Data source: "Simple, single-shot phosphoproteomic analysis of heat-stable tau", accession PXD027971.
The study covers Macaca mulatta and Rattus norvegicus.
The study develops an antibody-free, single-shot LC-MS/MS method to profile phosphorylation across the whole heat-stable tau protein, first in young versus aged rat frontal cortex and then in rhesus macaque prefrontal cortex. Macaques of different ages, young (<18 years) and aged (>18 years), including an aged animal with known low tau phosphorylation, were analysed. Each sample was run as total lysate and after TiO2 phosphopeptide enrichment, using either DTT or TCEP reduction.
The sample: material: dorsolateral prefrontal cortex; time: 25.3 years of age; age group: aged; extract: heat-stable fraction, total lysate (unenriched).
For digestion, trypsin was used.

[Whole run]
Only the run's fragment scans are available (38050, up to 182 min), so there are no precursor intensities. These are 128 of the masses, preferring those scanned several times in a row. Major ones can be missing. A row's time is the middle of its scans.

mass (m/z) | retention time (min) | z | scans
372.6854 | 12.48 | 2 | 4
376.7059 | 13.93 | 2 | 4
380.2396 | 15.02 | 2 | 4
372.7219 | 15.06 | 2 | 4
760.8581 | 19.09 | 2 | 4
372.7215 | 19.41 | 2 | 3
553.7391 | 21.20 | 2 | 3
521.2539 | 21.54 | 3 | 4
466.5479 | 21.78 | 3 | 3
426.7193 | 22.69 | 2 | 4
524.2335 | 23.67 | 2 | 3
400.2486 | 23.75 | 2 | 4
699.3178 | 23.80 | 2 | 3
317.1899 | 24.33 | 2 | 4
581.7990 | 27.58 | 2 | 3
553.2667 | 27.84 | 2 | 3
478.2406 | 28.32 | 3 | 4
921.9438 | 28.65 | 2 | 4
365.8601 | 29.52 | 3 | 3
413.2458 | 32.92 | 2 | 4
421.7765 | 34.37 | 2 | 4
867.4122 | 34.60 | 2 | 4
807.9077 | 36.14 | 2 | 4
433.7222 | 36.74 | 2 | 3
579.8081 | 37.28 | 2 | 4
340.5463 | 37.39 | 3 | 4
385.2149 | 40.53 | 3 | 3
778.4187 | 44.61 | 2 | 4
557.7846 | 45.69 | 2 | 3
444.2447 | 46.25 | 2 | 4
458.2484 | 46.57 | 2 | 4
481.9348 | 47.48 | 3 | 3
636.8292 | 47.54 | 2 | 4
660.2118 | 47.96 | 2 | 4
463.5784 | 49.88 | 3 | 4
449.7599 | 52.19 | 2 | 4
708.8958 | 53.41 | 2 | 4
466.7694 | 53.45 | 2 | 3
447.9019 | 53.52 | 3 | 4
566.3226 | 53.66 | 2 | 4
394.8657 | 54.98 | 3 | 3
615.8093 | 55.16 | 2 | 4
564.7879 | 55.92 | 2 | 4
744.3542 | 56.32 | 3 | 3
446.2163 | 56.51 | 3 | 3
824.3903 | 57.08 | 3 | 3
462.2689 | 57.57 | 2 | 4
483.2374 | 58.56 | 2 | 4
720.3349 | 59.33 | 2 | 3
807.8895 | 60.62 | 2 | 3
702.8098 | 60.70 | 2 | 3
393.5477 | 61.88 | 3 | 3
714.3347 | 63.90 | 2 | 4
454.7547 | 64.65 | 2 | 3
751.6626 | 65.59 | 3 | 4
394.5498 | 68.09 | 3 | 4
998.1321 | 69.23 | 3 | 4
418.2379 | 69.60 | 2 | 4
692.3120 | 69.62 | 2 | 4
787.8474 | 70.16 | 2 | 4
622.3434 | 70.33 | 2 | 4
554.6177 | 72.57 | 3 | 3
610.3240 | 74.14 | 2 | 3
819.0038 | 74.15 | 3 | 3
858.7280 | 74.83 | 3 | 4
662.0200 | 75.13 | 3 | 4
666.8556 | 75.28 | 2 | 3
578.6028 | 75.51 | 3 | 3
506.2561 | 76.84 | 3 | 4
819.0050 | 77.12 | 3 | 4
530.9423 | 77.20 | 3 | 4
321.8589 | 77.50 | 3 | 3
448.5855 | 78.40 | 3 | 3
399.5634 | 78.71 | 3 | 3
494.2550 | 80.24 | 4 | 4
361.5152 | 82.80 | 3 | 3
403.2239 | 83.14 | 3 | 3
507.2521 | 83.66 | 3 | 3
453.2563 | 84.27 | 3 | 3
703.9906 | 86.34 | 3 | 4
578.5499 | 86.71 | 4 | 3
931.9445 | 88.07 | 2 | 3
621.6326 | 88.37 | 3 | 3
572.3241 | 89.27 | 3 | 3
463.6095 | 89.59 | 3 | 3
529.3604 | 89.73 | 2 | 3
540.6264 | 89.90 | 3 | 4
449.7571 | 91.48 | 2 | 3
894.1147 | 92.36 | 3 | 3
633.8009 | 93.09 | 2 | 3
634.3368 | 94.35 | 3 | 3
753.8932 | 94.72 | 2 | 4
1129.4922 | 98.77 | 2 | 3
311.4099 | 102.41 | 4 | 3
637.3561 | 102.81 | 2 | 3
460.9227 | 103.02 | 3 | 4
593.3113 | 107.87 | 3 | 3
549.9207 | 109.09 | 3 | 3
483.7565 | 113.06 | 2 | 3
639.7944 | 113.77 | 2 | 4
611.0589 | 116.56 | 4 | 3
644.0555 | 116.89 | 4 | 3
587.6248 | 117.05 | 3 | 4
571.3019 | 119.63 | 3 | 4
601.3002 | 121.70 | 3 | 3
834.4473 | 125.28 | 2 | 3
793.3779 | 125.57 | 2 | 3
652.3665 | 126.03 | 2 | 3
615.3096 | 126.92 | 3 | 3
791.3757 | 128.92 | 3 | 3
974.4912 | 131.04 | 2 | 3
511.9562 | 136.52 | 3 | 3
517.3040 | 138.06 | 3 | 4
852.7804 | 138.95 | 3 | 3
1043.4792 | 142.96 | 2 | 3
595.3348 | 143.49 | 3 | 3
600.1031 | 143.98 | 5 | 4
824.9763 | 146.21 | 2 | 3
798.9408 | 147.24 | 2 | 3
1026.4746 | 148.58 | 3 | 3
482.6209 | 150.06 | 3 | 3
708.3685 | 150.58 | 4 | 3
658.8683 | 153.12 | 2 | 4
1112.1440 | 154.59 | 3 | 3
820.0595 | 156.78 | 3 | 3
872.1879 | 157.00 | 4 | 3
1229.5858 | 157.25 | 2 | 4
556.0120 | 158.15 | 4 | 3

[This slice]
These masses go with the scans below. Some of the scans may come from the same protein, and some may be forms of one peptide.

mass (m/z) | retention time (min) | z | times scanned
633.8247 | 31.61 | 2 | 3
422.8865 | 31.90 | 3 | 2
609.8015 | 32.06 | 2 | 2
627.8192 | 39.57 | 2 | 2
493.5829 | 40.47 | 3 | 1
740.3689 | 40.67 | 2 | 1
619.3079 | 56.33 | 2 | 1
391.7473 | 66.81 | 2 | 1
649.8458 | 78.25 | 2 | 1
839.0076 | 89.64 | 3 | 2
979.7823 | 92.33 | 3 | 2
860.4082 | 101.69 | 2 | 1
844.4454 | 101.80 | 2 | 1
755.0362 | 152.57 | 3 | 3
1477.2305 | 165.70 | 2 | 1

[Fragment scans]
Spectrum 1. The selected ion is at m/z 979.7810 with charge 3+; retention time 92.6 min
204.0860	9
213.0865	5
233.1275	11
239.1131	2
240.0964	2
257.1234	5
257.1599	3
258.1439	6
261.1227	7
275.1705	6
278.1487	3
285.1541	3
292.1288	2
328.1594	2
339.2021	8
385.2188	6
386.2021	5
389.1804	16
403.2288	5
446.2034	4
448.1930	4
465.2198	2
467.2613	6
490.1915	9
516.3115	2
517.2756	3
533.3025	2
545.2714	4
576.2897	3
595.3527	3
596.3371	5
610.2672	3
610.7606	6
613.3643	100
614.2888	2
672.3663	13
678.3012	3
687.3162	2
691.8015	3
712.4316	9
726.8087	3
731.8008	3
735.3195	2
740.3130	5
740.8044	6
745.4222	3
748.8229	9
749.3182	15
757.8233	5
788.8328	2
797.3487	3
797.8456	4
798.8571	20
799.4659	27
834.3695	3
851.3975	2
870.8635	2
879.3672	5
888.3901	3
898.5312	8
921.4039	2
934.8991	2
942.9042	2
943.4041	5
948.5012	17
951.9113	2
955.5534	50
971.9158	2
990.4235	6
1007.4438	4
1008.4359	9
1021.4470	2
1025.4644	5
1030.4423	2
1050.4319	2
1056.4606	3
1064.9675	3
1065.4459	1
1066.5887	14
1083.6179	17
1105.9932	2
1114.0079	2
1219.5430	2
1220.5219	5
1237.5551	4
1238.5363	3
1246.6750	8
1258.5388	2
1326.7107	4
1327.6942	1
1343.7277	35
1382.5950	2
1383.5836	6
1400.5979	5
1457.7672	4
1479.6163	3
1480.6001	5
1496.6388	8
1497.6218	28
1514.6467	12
Proposed peptides:
#1 QQAHKEESS[Phospho]PDYNPYQGVSVPLQQK (confidence 0.95)
Annotated peaks: y5+ (613.3643) | y9+ (955.5534) | y12+ (1343.7277) | y7+ (799.4659) | y10+ (1083.6179) | int(PYQ) (389.1804) | b13-H3PO4++ iso1 (749.3182) | y10-NH3+ (1066.5887) | y12++ (672.3663) | int(PY-CO) (233.1275) | y6+ (712.4316) | b13-H3PO4++ (748.8229) | int(PDYN) (490.1915) | y8+ (898.5312) | int(PLQ) (339.2021) | b13-H3PO4+ (1496.6388) | y11+ (1246.6750) | int(PY) (261.1227) | y3-H2O+ (385.2188) | y2-NH3+ (258.1439) | int(PLQQ) (467.2613) | y2+ (275.1705) | y3+ (403.2288) | y3-NH3+ (386.2021) | int(PD) (213.0865) | b2+ (257.1234) | b16-H3PO4++ iso1 (943.4041) | y5-NH3+ (596.3371) | int(PYQG) (446.2034) | y13+ (1457.7672) | b9-H3PO4+ (1007.4438) | b4-NH3+ (448.1930) | y12-NH3+ (1326.7107) | int(PYQGV) (545.2714) | b14-H3PO4++ iso1 (797.8456) | b7-NH3+ (834.3695) | y2-H2O+ (257.1599) | int(QGV) (285.1541) | b14-H3PO4++ (797.3487) | b12-H3PO4++ (691.8015) | b5-NH3+ (576.2897) | b11-H3PO4++ (610.2672) | b2-NH3+ (240.0964) | b2-H2O+ (239.1131) | b16-H3PO4++ (942.9042) | b12-H3PO4+ (1382.5950) | b4+ (465.2198) | y4+ (516.3115) | y10-H2O++ (533.3025) | b7+ (851.3975) | b8-NH3+ (921.4039) | b20-H3PO4++ (1114.0079) | int(YQ) (292.1288) | b3+ (328.1594)

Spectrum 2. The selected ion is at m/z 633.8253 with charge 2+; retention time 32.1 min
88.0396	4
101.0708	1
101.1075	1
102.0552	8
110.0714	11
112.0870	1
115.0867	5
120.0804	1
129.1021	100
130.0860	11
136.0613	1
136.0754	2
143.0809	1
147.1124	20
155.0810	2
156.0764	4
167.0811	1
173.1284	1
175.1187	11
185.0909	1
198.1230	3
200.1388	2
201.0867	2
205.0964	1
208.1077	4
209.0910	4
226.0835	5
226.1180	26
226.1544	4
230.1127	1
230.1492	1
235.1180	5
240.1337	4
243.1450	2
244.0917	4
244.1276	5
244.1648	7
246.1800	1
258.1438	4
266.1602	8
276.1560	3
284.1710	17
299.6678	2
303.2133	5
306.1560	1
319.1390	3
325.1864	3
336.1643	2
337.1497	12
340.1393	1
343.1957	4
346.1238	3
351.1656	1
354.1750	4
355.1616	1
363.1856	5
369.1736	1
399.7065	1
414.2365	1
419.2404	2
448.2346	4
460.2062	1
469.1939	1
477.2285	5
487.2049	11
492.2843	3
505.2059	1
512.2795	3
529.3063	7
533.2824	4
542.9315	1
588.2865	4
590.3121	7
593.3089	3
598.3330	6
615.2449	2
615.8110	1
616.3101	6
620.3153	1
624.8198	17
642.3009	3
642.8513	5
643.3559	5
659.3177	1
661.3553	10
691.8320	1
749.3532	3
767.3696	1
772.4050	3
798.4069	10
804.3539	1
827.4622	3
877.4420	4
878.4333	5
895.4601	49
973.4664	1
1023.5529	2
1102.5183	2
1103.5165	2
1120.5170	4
Proposed peptides:
#1 ENKPHALNSEK (confidence 0.99)
Annotated peaks: y1-H2O+ (129.1021) | y8+ (895.4601) | y1+ (147.1124) | precursor-H2O++ (624.8198) | y1-NH3+ (130.0860) | H immonium (110.0714) | y6+ (661.3553) | y7+ (798.4069) | a1+ (102.0552) | y5+ (590.3121) | b2-H2O+ (226.0835) | y4+ (477.2285) | y3+ (363.1856) | y8-NH3+ (878.4333) | int(PHALN) (533.2824) | y2-H2O+ (258.1438) | b3-H2O+ (354.1750) | b2+ (244.0917) | y8-H2O+ (877.4420) | b5-H2O+ (588.2865) | y8++ (448.2346) | y9++ (512.2795) | b7-H2O+ (772.4050) | y2+ (276.1560) | int(PHAL) (419.2404) | y9+ (1023.5529) | b10-NH3+ (1103.5165) | b10-H2O+ (1102.5183) | y4-NH3+ (460.2062) | K immonium (101.1075) | y7++ (399.7065) | b3-NH3+ (355.1616) | b6-H2O+ (659.3177) | int(PHALNS) (620.3153) | int(PHA) (306.1560)

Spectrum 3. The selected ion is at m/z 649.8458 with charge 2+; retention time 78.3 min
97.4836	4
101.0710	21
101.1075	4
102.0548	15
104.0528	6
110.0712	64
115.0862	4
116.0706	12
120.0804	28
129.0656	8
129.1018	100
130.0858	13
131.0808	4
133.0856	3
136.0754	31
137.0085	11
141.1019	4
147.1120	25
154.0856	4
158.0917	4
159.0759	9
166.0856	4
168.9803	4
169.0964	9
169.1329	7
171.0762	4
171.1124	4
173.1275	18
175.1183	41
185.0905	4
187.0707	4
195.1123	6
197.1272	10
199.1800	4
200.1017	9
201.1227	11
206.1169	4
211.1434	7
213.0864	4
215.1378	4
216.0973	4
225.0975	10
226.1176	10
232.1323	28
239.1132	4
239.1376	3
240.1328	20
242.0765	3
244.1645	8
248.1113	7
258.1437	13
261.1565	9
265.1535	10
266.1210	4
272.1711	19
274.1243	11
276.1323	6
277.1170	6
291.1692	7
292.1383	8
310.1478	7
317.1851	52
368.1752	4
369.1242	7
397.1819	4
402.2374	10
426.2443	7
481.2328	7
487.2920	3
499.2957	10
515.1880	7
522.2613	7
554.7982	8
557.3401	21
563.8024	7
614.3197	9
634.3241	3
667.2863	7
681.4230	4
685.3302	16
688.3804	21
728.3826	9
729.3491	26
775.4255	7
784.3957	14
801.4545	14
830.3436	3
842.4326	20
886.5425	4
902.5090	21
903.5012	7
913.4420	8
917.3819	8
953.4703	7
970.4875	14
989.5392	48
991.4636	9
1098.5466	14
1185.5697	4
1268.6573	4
Proposed peptides:
#1 ATHSTLMPLATR (confidence 0.95)
Annotated peaks: H immonium (110.0712) | y9+ (989.5392) | y1+ (175.1183) | y6+ (688.3804) | y5+ (557.3401) | y8+ (902.5090) | y7+ (801.4545) | y11++ (614.3197) | y10-H2O++ (554.7982) | b3-H2O+ (292.1383) | b3+ (310.1478) | y10++ (563.8024) | M immonium (104.0528) | b4+ (397.1819) | y1-NH3+ (158.0917)

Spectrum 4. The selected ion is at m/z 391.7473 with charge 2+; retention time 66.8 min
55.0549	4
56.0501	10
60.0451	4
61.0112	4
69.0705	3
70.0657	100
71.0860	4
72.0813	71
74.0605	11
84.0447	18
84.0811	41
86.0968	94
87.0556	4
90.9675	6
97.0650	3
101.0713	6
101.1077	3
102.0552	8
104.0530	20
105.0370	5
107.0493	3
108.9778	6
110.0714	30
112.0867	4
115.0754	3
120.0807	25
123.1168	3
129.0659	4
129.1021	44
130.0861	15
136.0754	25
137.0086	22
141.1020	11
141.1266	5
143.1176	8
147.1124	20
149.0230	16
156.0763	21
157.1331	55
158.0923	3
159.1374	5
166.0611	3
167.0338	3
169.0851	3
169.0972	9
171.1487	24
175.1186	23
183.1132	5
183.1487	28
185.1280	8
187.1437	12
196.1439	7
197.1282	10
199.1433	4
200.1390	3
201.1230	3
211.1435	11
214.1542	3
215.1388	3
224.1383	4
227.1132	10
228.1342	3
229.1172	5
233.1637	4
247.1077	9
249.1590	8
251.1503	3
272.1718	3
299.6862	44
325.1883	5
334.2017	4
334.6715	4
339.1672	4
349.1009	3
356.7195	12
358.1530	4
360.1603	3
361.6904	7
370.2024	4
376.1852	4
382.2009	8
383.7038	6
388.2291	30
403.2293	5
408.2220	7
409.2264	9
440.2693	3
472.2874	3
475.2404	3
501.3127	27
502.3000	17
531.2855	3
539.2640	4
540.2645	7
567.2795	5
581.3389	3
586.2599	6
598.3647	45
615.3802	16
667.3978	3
Proposed peptides:
#1 AIPLNVR (confidence 0.85)
Annotated peaks: P immonium (70.0657) | L/I immonium (86.0968) | V immonium (72.0813) | a2+ (157.1331) | y5+ (598.3647) | y5++ (299.6862) | y3+ (388.2291) | y4+ (501.3127) | y1+ (175.1186) | b2+ (185.1280) | int(PLN) (325.1883) | R-NH3 immonium (112.0867) | N immonium (87.0556) | y5-NH3+ (581.3389) | y1-NH3+ (158.0923)

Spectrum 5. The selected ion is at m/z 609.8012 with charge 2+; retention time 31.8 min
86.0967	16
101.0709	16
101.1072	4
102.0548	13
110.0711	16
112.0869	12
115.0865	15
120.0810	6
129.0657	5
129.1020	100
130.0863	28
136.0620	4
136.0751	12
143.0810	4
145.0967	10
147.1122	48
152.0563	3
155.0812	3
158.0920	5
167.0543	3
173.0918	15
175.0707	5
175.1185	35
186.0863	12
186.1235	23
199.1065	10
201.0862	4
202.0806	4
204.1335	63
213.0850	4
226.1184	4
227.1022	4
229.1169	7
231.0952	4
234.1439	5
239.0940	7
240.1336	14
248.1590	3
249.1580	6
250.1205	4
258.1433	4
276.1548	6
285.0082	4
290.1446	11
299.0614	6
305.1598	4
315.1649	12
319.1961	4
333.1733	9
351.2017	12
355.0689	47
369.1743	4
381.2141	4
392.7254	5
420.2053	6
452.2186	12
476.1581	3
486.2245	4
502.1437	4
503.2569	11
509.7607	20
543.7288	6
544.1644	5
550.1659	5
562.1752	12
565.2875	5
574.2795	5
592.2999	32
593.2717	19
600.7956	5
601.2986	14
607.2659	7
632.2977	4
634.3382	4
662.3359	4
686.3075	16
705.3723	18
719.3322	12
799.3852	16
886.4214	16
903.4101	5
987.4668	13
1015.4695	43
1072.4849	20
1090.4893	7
Proposed peptides:
#1 AEERAELSEGK (confidence 0.99)
Annotated peaks: y1-H2O+ (129.1020) | y2+ (204.1335) | y1+ (147.1122) | b9+ (1015.4695) | y1-NH3+ (130.0863) | y2-H2O+ (186.1235) | y9++ (509.7607) | b10+ (1072.4849) | b8+ (886.4214) | b7+ (799.3852) | b6+ (686.3075) | L/I immonium (86.0967) | a2+ (173.0918) | a9+ (987.4668) | E immonium (102.0548) | y3-H2O+ (315.1649) | R-NH3 immonium (112.0869) | y3+ (333.1733) | y4+ (420.2053) | precursor-H2O++ (600.7956) | y10++ (574.2795) | y5-H2O++ (258.1433) | b2+ (201.0862) | K immonium (101.1072) | y6+ (662.3359) | b4+ (486.2245)

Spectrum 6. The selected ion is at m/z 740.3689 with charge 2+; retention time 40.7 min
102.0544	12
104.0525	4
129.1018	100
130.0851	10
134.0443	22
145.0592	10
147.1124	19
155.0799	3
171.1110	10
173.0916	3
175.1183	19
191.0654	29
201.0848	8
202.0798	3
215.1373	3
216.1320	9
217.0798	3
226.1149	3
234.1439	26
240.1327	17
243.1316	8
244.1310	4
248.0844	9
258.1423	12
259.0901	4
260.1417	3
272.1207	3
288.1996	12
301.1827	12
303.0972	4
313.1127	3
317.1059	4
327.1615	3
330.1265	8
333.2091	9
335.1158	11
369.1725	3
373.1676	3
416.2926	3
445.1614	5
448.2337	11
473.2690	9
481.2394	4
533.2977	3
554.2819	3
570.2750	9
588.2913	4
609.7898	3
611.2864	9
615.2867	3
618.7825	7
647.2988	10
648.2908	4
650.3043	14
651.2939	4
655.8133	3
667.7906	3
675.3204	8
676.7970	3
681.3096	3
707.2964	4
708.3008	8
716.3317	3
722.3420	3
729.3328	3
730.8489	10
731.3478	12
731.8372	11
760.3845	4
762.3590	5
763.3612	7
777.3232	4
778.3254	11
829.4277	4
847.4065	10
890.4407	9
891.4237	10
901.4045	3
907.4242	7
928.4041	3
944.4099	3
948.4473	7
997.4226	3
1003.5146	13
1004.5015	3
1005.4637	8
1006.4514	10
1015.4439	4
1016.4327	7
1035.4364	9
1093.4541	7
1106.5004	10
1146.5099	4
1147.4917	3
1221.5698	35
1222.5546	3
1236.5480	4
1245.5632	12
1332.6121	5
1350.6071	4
Proposed peptides:
#1 KESKDQLSDDVSK at M+1 (confidence 0.99)
Annotated peaks: y1-H2O+ (129.1018) | y11+ (1221.5698) | y2+ (234.1439) | y1+ (147.1124) | b2-H2O+ (240.1327) | y6+ (650.3043) | precursor-NH3++ (731.3478) | b11+ (1245.5632) | b2+ (258.1423) | E immonium (102.0544) | y4+ (448.2337) | y1-NH3+ (130.0851) | precursor-H2O++ (730.8489) | y9+ (1006.4514) | y8+ (891.4237) | y11++ (611.2864) | y2-H2O+ (216.1320) | y3+ (333.2091) | b5-H2O+ (570.2750) | b4+ (473.2690) | int(DDV) (330.1265) | y7+ (763.3612) | b12+ (1332.6121) | b7+ (829.4277) | y12+ (1350.6071) | b10+ (1146.5099) | b5+ (588.2913) | b3-H2O+ (327.1615)

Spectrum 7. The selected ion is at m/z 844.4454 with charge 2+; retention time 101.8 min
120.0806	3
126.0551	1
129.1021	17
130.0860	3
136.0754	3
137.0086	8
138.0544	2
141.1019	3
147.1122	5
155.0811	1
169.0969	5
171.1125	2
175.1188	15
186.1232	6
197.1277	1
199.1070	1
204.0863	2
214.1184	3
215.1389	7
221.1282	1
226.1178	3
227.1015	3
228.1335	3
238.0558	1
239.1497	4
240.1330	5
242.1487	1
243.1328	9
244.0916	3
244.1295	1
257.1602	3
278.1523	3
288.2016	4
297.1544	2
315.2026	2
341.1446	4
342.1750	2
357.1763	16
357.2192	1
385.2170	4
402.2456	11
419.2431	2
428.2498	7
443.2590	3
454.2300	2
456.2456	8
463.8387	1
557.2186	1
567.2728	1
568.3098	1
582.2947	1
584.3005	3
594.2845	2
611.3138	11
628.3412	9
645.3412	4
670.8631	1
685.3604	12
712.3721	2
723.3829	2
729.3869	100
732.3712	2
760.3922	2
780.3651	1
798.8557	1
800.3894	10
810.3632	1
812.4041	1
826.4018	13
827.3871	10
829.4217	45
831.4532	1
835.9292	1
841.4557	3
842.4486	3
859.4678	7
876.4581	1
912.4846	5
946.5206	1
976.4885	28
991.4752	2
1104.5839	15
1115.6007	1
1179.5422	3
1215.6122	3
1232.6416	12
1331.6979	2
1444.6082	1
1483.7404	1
Proposed peptides:
#1 LENVQKFPSPEMIR (confidence 0.99)
Annotated peaks: y7+ (829.4217) | y8+ (976.4885) | b3+ (357.1763) | y9+ (1104.5839) | y1+ (175.1188) | y10+ (1232.6416) | b2+ (243.1328) | b4+ (456.2456) | b7+ (859.4678) | a2+ (215.1389) | a4+ (428.2498) | y2+ (288.2016) | y5+ (645.3412) | b7-H2O+ (841.4557) | y10-NH3+ (1215.6122) | F immonium (120.0806) | b5+ (584.3005) | b7-NH3+ (842.4486) | y6+ (732.3712) | y11+ (1331.6979) | y3+ (419.2431) | int(NVQ) (342.1750) | y12++ (723.3829) | precursor-NH3++ (835.9292) | b5-NH3+ (567.2728) | y7-NH3+ (812.4041)

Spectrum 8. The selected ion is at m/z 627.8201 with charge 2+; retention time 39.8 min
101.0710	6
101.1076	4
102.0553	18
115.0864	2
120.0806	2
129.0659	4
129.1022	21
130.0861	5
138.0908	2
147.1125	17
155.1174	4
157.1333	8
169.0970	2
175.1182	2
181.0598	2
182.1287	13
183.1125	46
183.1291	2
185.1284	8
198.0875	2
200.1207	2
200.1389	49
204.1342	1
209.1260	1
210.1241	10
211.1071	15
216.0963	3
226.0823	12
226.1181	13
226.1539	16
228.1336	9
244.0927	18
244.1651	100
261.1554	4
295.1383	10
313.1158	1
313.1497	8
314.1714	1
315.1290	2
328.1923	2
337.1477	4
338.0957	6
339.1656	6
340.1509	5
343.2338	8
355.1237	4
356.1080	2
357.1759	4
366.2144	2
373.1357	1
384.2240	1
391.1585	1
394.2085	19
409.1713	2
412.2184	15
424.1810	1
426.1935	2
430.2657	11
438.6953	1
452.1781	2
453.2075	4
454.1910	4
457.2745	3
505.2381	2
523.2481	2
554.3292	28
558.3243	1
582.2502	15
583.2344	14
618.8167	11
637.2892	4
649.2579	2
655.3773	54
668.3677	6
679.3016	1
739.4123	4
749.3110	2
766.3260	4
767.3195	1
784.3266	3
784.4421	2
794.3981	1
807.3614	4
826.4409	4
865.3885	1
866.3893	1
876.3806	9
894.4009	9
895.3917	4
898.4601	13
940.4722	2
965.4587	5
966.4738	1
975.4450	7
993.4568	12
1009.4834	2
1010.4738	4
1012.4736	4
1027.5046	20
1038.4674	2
Proposed peptides:
#1 QVENEPQSVPK (confidence 0.99)
Annotated peaks: y2+ (244.1651) | y6+ (655.3773) | a2+ (200.1389) | y1-H2O+ (129.1022) | y9+ (1027.5046) | E immonium (102.0553) | int(EN) (244.0927) | y1+ (147.1125) | y2-H2O+ (226.1539) | b2-NH3+ (211.1071) | int(PQSV) (412.2184) | b5-H2O+ (582.2502) | b5-NH3+ (583.2344) | y8+ (898.4601) | int(PQ) (226.1181) | int(EN-H2O) (226.0823) | b9-H2O+ (993.4568) | y4+ (430.2657) | precursor-H2O++ (618.8167) | int(PQS-H2O) (295.1383) | b2-H2O+ (210.1241) | b8-H2O+ (894.4009) | b2+ (228.1336) | int(PQS) (313.1497) | y3+ (343.2338) | a1+ (101.0710) | b3-H2O+ (339.1656) | y1-NH3+ (130.0861) | b3-NH3+ (340.1509) | y9-NH3+ (1010.4738) | b3+ (357.1759) | int(ENE-H2O) (355.1237) | b4-NH3+ (454.1910) | b4-H2O+ (453.2075) | K immonium (101.1076) | b7-H2O+ (807.3614) | int(QS) (216.0963) | y6++ (328.1923) | int(QS-H2O) (198.0875) | int(ENE) (373.1357) | y5+ (558.3243) | b6-H2O+ (679.3016)
Likely also present: IAENSANPPVGGK/2 at m/z 627.33, with b2+ (185.1284) | y2+ (204.1342) | y3+ (261.1554) | b3+ (314.1714) | y5+ (457.2745) | y6+ (554.3292) | y7+ (668.3677) | y8+ (739.4123) | y9+ (826.4409)

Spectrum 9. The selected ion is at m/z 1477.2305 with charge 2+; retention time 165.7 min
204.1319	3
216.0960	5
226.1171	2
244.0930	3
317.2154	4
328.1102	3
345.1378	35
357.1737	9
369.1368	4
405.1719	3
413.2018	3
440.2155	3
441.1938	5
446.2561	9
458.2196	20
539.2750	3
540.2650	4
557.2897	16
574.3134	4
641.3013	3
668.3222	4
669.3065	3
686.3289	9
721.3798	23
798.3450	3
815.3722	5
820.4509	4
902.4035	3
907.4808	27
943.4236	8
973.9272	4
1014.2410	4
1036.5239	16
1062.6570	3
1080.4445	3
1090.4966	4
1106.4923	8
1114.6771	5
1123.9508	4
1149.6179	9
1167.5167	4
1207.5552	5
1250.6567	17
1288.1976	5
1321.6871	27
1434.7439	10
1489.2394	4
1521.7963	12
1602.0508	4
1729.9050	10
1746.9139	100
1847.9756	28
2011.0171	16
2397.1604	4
Proposed peptides:
#1 TNEIVEEQYTPQSLATLESVFQELGK (confidence 0.99)
Annotated peaks: y16+ (1746.9139) | b3+ (345.1378) | y17+ (1847.9756) | y12+ (1321.6871) | y8+ (907.4808) | y6+ (721.3798) | b4+ (458.2196) | y11+ (1250.6567) | b5+ (557.2897) | y18+ (2011.0171) | y9+ (1036.5239) | y14+ (1521.7963) | y16-NH3+ (1729.9050) | b6+ (686.3289) | y4+ (446.2561) | int(NEI) (357.1737) | y10+ (1149.6179) | b8+ (943.4236) | b9+ (1106.4923) | b7+ (815.3722) | b4-NH3+ (441.1938) | b2+ (216.0960) | y21+ (2397.1604) | b6-H2O+ (668.3222) | y5+ (574.3134) | y3+ (317.2154) | b5-NH3+ (540.2650) | y7+ (820.4509) | b6-NH3+ (669.3065) | y2+ (204.1319) | b7-NH3+ (798.3450) | b5-H2O+ (539.2750) | int(NE) (244.0930) | int(FQE) (405.1719) | b4-H2O+ (440.2155) | b3-NH3+ (328.1102) | int(PQ) (226.1171)

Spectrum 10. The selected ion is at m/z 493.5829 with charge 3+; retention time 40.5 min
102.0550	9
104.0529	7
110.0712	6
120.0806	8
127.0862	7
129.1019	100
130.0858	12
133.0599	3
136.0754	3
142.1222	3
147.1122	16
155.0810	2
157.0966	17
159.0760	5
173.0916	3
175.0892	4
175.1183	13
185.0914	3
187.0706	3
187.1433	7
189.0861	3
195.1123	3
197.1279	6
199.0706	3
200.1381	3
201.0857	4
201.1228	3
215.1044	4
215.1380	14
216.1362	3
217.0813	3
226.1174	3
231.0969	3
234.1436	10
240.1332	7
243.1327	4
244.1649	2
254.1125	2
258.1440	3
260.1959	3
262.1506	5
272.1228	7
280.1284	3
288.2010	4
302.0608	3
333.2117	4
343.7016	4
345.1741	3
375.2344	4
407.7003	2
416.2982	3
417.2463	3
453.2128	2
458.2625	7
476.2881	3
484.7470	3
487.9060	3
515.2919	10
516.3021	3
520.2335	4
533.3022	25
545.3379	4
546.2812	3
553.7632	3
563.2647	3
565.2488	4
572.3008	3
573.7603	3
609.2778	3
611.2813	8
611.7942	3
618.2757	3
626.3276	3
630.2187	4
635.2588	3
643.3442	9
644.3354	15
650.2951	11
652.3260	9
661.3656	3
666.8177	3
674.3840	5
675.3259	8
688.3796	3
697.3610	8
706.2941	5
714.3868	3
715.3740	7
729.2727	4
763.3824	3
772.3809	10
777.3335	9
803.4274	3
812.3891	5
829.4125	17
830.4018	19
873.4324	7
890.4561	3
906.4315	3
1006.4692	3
Proposed peptides:
#1 KESKDQLSDDVSK (confidence 0.99)
Annotated peaks: y1-H2O+ (129.1019) | y1+ (147.1122) | y1-NH3+ (130.0858) | y6+ (650.2951) | y2+ (234.1436) | E immonium (102.0550) | b2-H2O+ (240.1332) | y8-H2O+ (873.4324) | b10-NH3++ (565.2488) | y3+ (333.2117) | y7+ (763.3824) | y2-H2O+ (216.1362) | b3++ (173.0916) | b2+ (258.1440) | y9+ (1006.4692) | b12++ (666.8177) | precursor-NH3+++ (487.9060) | y5+ (563.2647) | b10++ (573.7603) | b3+ (345.1741)

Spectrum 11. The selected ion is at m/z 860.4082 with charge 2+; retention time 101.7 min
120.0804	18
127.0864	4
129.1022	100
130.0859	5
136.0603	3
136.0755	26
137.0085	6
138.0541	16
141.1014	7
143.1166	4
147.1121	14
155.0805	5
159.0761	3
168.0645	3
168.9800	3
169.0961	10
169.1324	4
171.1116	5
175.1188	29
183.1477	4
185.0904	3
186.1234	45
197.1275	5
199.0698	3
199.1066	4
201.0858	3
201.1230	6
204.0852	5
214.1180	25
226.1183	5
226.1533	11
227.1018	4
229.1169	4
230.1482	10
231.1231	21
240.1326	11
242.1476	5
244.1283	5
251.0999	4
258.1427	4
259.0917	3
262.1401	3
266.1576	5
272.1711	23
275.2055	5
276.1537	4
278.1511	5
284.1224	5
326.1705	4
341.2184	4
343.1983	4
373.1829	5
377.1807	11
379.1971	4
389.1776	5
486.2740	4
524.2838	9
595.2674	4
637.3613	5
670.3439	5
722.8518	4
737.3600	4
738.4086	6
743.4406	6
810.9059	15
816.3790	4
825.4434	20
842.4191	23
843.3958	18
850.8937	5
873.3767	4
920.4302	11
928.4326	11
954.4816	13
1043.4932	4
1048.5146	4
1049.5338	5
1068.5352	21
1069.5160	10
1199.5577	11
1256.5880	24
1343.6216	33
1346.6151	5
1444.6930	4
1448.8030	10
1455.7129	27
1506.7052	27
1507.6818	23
Proposed peptides:
#1 NVYSGMNESTLSYVR (confidence 0.99)
Annotated peaks: a2+ (186.1234) | y12+ (1343.6216) | y1+ (175.1188) | y13+ (1506.7052) | Y immonium (136.0755) | b2+ (214.1180) | y11+ (1256.5880) | y9+ (1068.5352) | y7+ (825.4434) | y8+ (954.4816) | y10+ (1199.5577) | b3+ (377.1807) | y4+ (524.2838) | y6+ (738.4086) | y5+ (637.3613)

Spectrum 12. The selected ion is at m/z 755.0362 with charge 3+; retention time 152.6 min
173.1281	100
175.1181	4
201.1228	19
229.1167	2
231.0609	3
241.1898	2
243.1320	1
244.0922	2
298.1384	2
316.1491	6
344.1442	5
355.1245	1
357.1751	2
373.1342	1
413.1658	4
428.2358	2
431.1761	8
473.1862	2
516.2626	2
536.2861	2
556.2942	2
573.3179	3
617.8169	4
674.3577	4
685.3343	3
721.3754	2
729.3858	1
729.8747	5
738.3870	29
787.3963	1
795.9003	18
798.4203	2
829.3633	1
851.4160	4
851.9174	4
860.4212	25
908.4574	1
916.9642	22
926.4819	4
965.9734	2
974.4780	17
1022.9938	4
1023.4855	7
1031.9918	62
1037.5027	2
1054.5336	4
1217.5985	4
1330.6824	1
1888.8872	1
Proposed peptides:
#1 SIDDLEDQLYQQLEQNRR (confidence 0.99)
Annotated peaks: a2+ (173.1281) | y16++ (1031.9918) | y11++ (738.3870) | y13++ (860.4212) | y14++ (916.9642) | b2+ (201.1228) | y12++ (795.9003) | y15++ (974.4780) | b4+ (431.1761) | y16-NH3++ (1023.4855) | b3+ (316.1491) | y11-NH3++ (729.8747) | int(IDD) (344.1442) | y13-H2O++ iso1 (851.9174) | y8-NH3+ (1054.5336) | y9-NH3+ (1217.5985) | y9++ (617.8169) | y1+ (175.1181) | y10++ (674.3577) | y13-H2O++ (851.4160) | b4-H2O+ (413.1658) | y7-NH3+ (926.4819) | y16-H2O++ (1022.9938) | y4+ (573.3179) | y5-NH3+ (685.3343) | int(DD) (231.0609) | int(ID) (229.1167) | y6-NH3+ (798.4203) | y4-NH3+ (556.2942) | int(DQ) (244.0922) | y8++ (536.2861) | b3-H2O+ (298.1384) | int(DQL) (357.1751) | int(DDLE) (473.1862) | y3-NH3+ (428.2358) | int(EDQ-H2O) (355.1245) | y10-NH3+ (1330.6824) | y11-H2O++ (729.3858) | y14-NH3++ (908.4574) | int(LE) (243.1320) | int(EDQ) (373.1342)

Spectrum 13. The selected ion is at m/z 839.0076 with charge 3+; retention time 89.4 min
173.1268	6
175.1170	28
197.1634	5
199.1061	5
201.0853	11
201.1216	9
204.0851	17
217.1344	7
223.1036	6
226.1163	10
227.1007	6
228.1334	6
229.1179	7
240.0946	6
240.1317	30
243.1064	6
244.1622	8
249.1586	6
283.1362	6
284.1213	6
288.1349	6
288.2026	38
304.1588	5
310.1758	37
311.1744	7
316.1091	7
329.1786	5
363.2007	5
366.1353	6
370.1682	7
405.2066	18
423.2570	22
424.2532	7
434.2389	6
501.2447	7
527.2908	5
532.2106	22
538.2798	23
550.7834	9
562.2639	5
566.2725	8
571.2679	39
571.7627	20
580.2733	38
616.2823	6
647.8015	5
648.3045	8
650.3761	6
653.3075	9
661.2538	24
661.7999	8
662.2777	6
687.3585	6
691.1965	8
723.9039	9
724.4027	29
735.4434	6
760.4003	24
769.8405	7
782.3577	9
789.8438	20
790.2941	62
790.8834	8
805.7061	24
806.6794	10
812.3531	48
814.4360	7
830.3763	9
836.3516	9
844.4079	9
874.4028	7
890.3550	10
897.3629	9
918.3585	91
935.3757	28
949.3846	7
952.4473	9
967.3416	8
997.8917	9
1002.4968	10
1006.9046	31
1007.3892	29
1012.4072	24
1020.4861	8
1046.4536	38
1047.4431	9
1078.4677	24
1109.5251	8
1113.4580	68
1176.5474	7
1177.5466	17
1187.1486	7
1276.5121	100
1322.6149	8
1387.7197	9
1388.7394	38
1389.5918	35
Proposed peptides:
#1 ERMDEEQKLY[Phospho]TDDEDDIYK (confidence 0.65)
#2 ERMDEEQKLYT[Phospho]DDEDDIYK (confidence 0.25)
Annotated peaks under the best match: b7+ (918.3585) | y9+ (1113.4580) | b6+ (790.2941) | b9-H2O++ (571.2679) | b8+ (1046.4536) | b9++ (580.2733) | y2+ (310.1758) | b5+ (661.2538) | y8+ (1012.4072) | y4+ (538.2798) | y3+ (423.2570) | b4+ (532.2106) | b9-NH3++ (571.7627) | y6+ (782.3577) | y5+ (653.3075)

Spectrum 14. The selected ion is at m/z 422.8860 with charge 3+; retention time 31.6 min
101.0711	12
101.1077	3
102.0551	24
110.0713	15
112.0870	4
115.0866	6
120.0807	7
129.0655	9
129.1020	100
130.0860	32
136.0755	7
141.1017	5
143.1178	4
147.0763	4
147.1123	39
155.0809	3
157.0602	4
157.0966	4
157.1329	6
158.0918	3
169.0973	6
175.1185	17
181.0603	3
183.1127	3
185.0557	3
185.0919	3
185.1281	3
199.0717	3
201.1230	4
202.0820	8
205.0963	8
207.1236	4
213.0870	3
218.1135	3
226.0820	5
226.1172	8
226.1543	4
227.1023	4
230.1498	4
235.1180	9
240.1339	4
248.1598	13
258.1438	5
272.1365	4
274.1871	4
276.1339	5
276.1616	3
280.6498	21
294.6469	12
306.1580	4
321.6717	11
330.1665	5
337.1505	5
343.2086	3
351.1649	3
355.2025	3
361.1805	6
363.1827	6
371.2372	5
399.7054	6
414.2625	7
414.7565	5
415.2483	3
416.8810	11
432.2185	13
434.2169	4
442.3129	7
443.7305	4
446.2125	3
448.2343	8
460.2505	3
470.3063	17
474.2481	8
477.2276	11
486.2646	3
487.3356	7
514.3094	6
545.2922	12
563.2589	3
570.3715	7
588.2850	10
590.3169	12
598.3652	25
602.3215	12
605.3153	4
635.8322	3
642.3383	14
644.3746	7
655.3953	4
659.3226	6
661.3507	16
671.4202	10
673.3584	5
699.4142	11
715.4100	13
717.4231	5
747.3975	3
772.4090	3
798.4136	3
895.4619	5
Same neutral mass as scan 2, at another charge and at about the same time. Shared peaks include that scan's y3+, y4+, y5+, y6+, y7+, y7++, y8+ and y8++.
Proposed peptides:
#1 ENKPHALNSEK (confidence 0.99)
Annotated peaks: y1-H2O+ (129.1020) | y1+ (147.1123) | y1-NH3+ (130.0860) | a1+ (102.0551) | y6+ (661.3507) | H immonium (110.0713) | b5-H2O++ (294.6469) | y5+ (590.3169) | precursor-H2O+++ (416.8810) | y4+ (477.2276) | b5-H2O+ (588.2850) | b4-H2O++ (226.1172) | y8++ (448.2343) | y3+ (363.1827) | b6-H2O+ (659.3226) | y7++ (399.7054) | y2-H2O+ (258.1438) | b2-H2O+ (226.0820) | y8+ (895.4619) | b6-H2O++ (330.1665) | int(PHA) (306.1580) | b8-H2O++ (443.7305) | y7+ (798.4136) | b7-H2O+ (772.4090) | K immonium (101.1077)

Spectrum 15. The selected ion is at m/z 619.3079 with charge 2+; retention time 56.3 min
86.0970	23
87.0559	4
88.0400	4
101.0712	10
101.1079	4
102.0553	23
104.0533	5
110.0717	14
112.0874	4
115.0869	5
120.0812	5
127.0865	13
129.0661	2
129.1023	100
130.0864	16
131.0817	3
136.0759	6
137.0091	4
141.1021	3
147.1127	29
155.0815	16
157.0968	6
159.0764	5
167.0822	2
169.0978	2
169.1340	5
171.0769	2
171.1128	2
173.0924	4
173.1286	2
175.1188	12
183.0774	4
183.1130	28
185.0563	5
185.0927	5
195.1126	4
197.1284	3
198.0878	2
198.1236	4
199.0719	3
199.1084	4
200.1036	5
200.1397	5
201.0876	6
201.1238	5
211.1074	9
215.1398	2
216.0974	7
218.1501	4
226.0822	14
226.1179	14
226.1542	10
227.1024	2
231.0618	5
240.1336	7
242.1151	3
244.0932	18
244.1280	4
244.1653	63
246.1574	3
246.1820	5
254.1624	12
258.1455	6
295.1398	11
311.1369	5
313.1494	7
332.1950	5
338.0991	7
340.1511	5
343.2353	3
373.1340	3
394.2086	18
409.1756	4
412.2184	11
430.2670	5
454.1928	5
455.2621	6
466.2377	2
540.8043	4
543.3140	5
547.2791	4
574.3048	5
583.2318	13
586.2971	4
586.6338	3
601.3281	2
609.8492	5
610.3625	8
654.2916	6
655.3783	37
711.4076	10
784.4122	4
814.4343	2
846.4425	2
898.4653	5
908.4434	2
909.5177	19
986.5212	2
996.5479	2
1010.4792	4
Against scan 8, the neutral mass is about 17.02 Da lighter. Recurring here: scan 8's y1+, y2+, y3+, y4+, y6+ and y8+. Shifted by that mass: scan 8's b2+ to 211.1074, b3+ to 340.1511.
Proposed peptides:
#1 [Gln->pyro-Glu]-QVENEPQSVPK (confidence 0.99)
Annotated peaks: y1-H2O+ (129.1023) | y2+ (244.1653) | y6+ (655.3783) | y1+ (147.1127) | a2+ (183.1130) | E immonium (102.0553) | y1-NH3+ (130.0864) | b5+ (583.2318) | int(PQS-H2O) (295.1398) | int(PQSV) (412.2184) | y2-H2O+ (226.1542) | Q immonium (101.0712) | b2+ (211.1074) | int(PQS) (313.1494) | y4+ (430.2670) | b3+ (340.1511) | y8+ (898.4653) | b4+ (454.1928) | y7+ (784.4122) | N immonium (87.0559) | K immonium (101.1079) | y9-NH3+ (1010.4792) | y3+ (343.2353) | int(ENE) (373.1340)
Likely also present: SGPSPTTPQPLR/2 at m/z 619.33, with y1+ (175.1188) | b3+ (242.1151) | y5+ (610.3625) | y8+ (909.5177) | y9+ (996.5479)

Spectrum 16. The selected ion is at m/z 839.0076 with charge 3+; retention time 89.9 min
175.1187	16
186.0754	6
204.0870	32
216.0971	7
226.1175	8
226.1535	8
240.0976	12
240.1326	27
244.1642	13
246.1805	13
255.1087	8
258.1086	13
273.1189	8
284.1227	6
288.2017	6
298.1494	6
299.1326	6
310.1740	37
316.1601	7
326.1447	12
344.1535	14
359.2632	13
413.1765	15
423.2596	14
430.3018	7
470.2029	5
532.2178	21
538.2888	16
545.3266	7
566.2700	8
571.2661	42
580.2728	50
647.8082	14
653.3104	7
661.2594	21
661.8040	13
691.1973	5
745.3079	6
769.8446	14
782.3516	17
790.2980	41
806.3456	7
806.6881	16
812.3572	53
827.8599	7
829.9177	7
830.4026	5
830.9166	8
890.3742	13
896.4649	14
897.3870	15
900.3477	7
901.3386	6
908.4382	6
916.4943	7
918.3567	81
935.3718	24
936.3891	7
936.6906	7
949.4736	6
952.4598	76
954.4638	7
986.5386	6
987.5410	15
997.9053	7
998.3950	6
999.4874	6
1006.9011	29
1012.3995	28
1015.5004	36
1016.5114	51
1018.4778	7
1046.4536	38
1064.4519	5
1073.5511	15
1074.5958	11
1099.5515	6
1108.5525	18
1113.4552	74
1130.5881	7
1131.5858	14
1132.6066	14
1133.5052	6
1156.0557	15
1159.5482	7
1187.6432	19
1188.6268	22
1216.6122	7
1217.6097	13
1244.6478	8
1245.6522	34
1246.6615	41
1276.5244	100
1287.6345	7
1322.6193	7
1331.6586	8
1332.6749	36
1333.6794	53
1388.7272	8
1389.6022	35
Proposed peptides:
#1 ERMDEEQKLY[Phospho]TDDEDDIYK (confidence 0.80)
#2 ERMDEEQKLYT[Phospho]DDEDDIYK (confidence 0.10)
Annotated peaks under the best match: b7+ (918.3567) | y9+ (1113.4552) | b9++ (580.2728) | b9-H2O++ (571.2661) | b6+ (790.2980) | b8+ (1046.4536) | y2+ (310.1740) | y8+ (1012.3995) | b5+ (661.2594) | b4+ (532.2178) | y6+ (782.3516) | y4+ (538.2888) | y7+ (897.3870) | y3+ (423.2596) | precursor-H3PO4+++ (806.3456) | b7-H2O+ (900.3477) | b9+ (1159.5482) | y5+ (653.3104) | b7-NH3+ (901.3386)

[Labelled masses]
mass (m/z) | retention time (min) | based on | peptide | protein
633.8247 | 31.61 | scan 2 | ENKPHALNSEK | SCG2
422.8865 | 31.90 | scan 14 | ENKPHALNSEK | SCG2
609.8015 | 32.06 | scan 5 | AEERAELSEGK | TPM1
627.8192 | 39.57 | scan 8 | QVENEPQSVPK | SCG2
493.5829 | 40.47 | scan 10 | KESKDQLSDDVSK | SCG2
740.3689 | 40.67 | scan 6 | KESKDQLSDDVSK at M+1 | SCG2
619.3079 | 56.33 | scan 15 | [Gln->pyro-Glu]-QVENEPQSVPK | SCG2
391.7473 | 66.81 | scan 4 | AIPLNVR | EPB41L1
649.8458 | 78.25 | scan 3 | ATHSTLMPLATR | EPB41L1
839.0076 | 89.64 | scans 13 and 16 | ERMDEEQKLY[Phospho]TDDEDDIYK (site uncertain) | SCG2
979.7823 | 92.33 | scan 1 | QQAHKEESS[Phospho]PDYNPYQGVSVPLQQK | SCG2
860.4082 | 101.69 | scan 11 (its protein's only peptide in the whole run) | NVYSGMNESTLSYVR | CCDC85A (rests on one peptide)
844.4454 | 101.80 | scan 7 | LENVQKFPSPEMIR | SCG2
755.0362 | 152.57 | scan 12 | SIDDLEDQLYQQLEQNRR | TPM1
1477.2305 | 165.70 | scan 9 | TNEIVEEQYTPQSLATLESVFQELGK | SCG2

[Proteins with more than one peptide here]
- Scans 1, 2, 6, 7, 8, 9, 10, 13, 14, 15 and 16: 7 peptides of Secretogranin-2 (SCG2, F6ZTY9). These scans cover residues 44-57, 67-91, 120-141, 182-207, 217-235 and 297-309 of its 617 residues.
- Scans 3 and 4: 2 peptides of Erythrocyte membrane protein band 4.1 like 1 (EPB41L1, F6UAX5). These scans cover residues 954-960 and 1187-1198 of its 1595 residues.
- Scans 5 and 12: 2 peptides of Tropomyosin 1 (TPM1, F7GV63). These scans cover residues 179-189 and 252-269 of its 281 residues.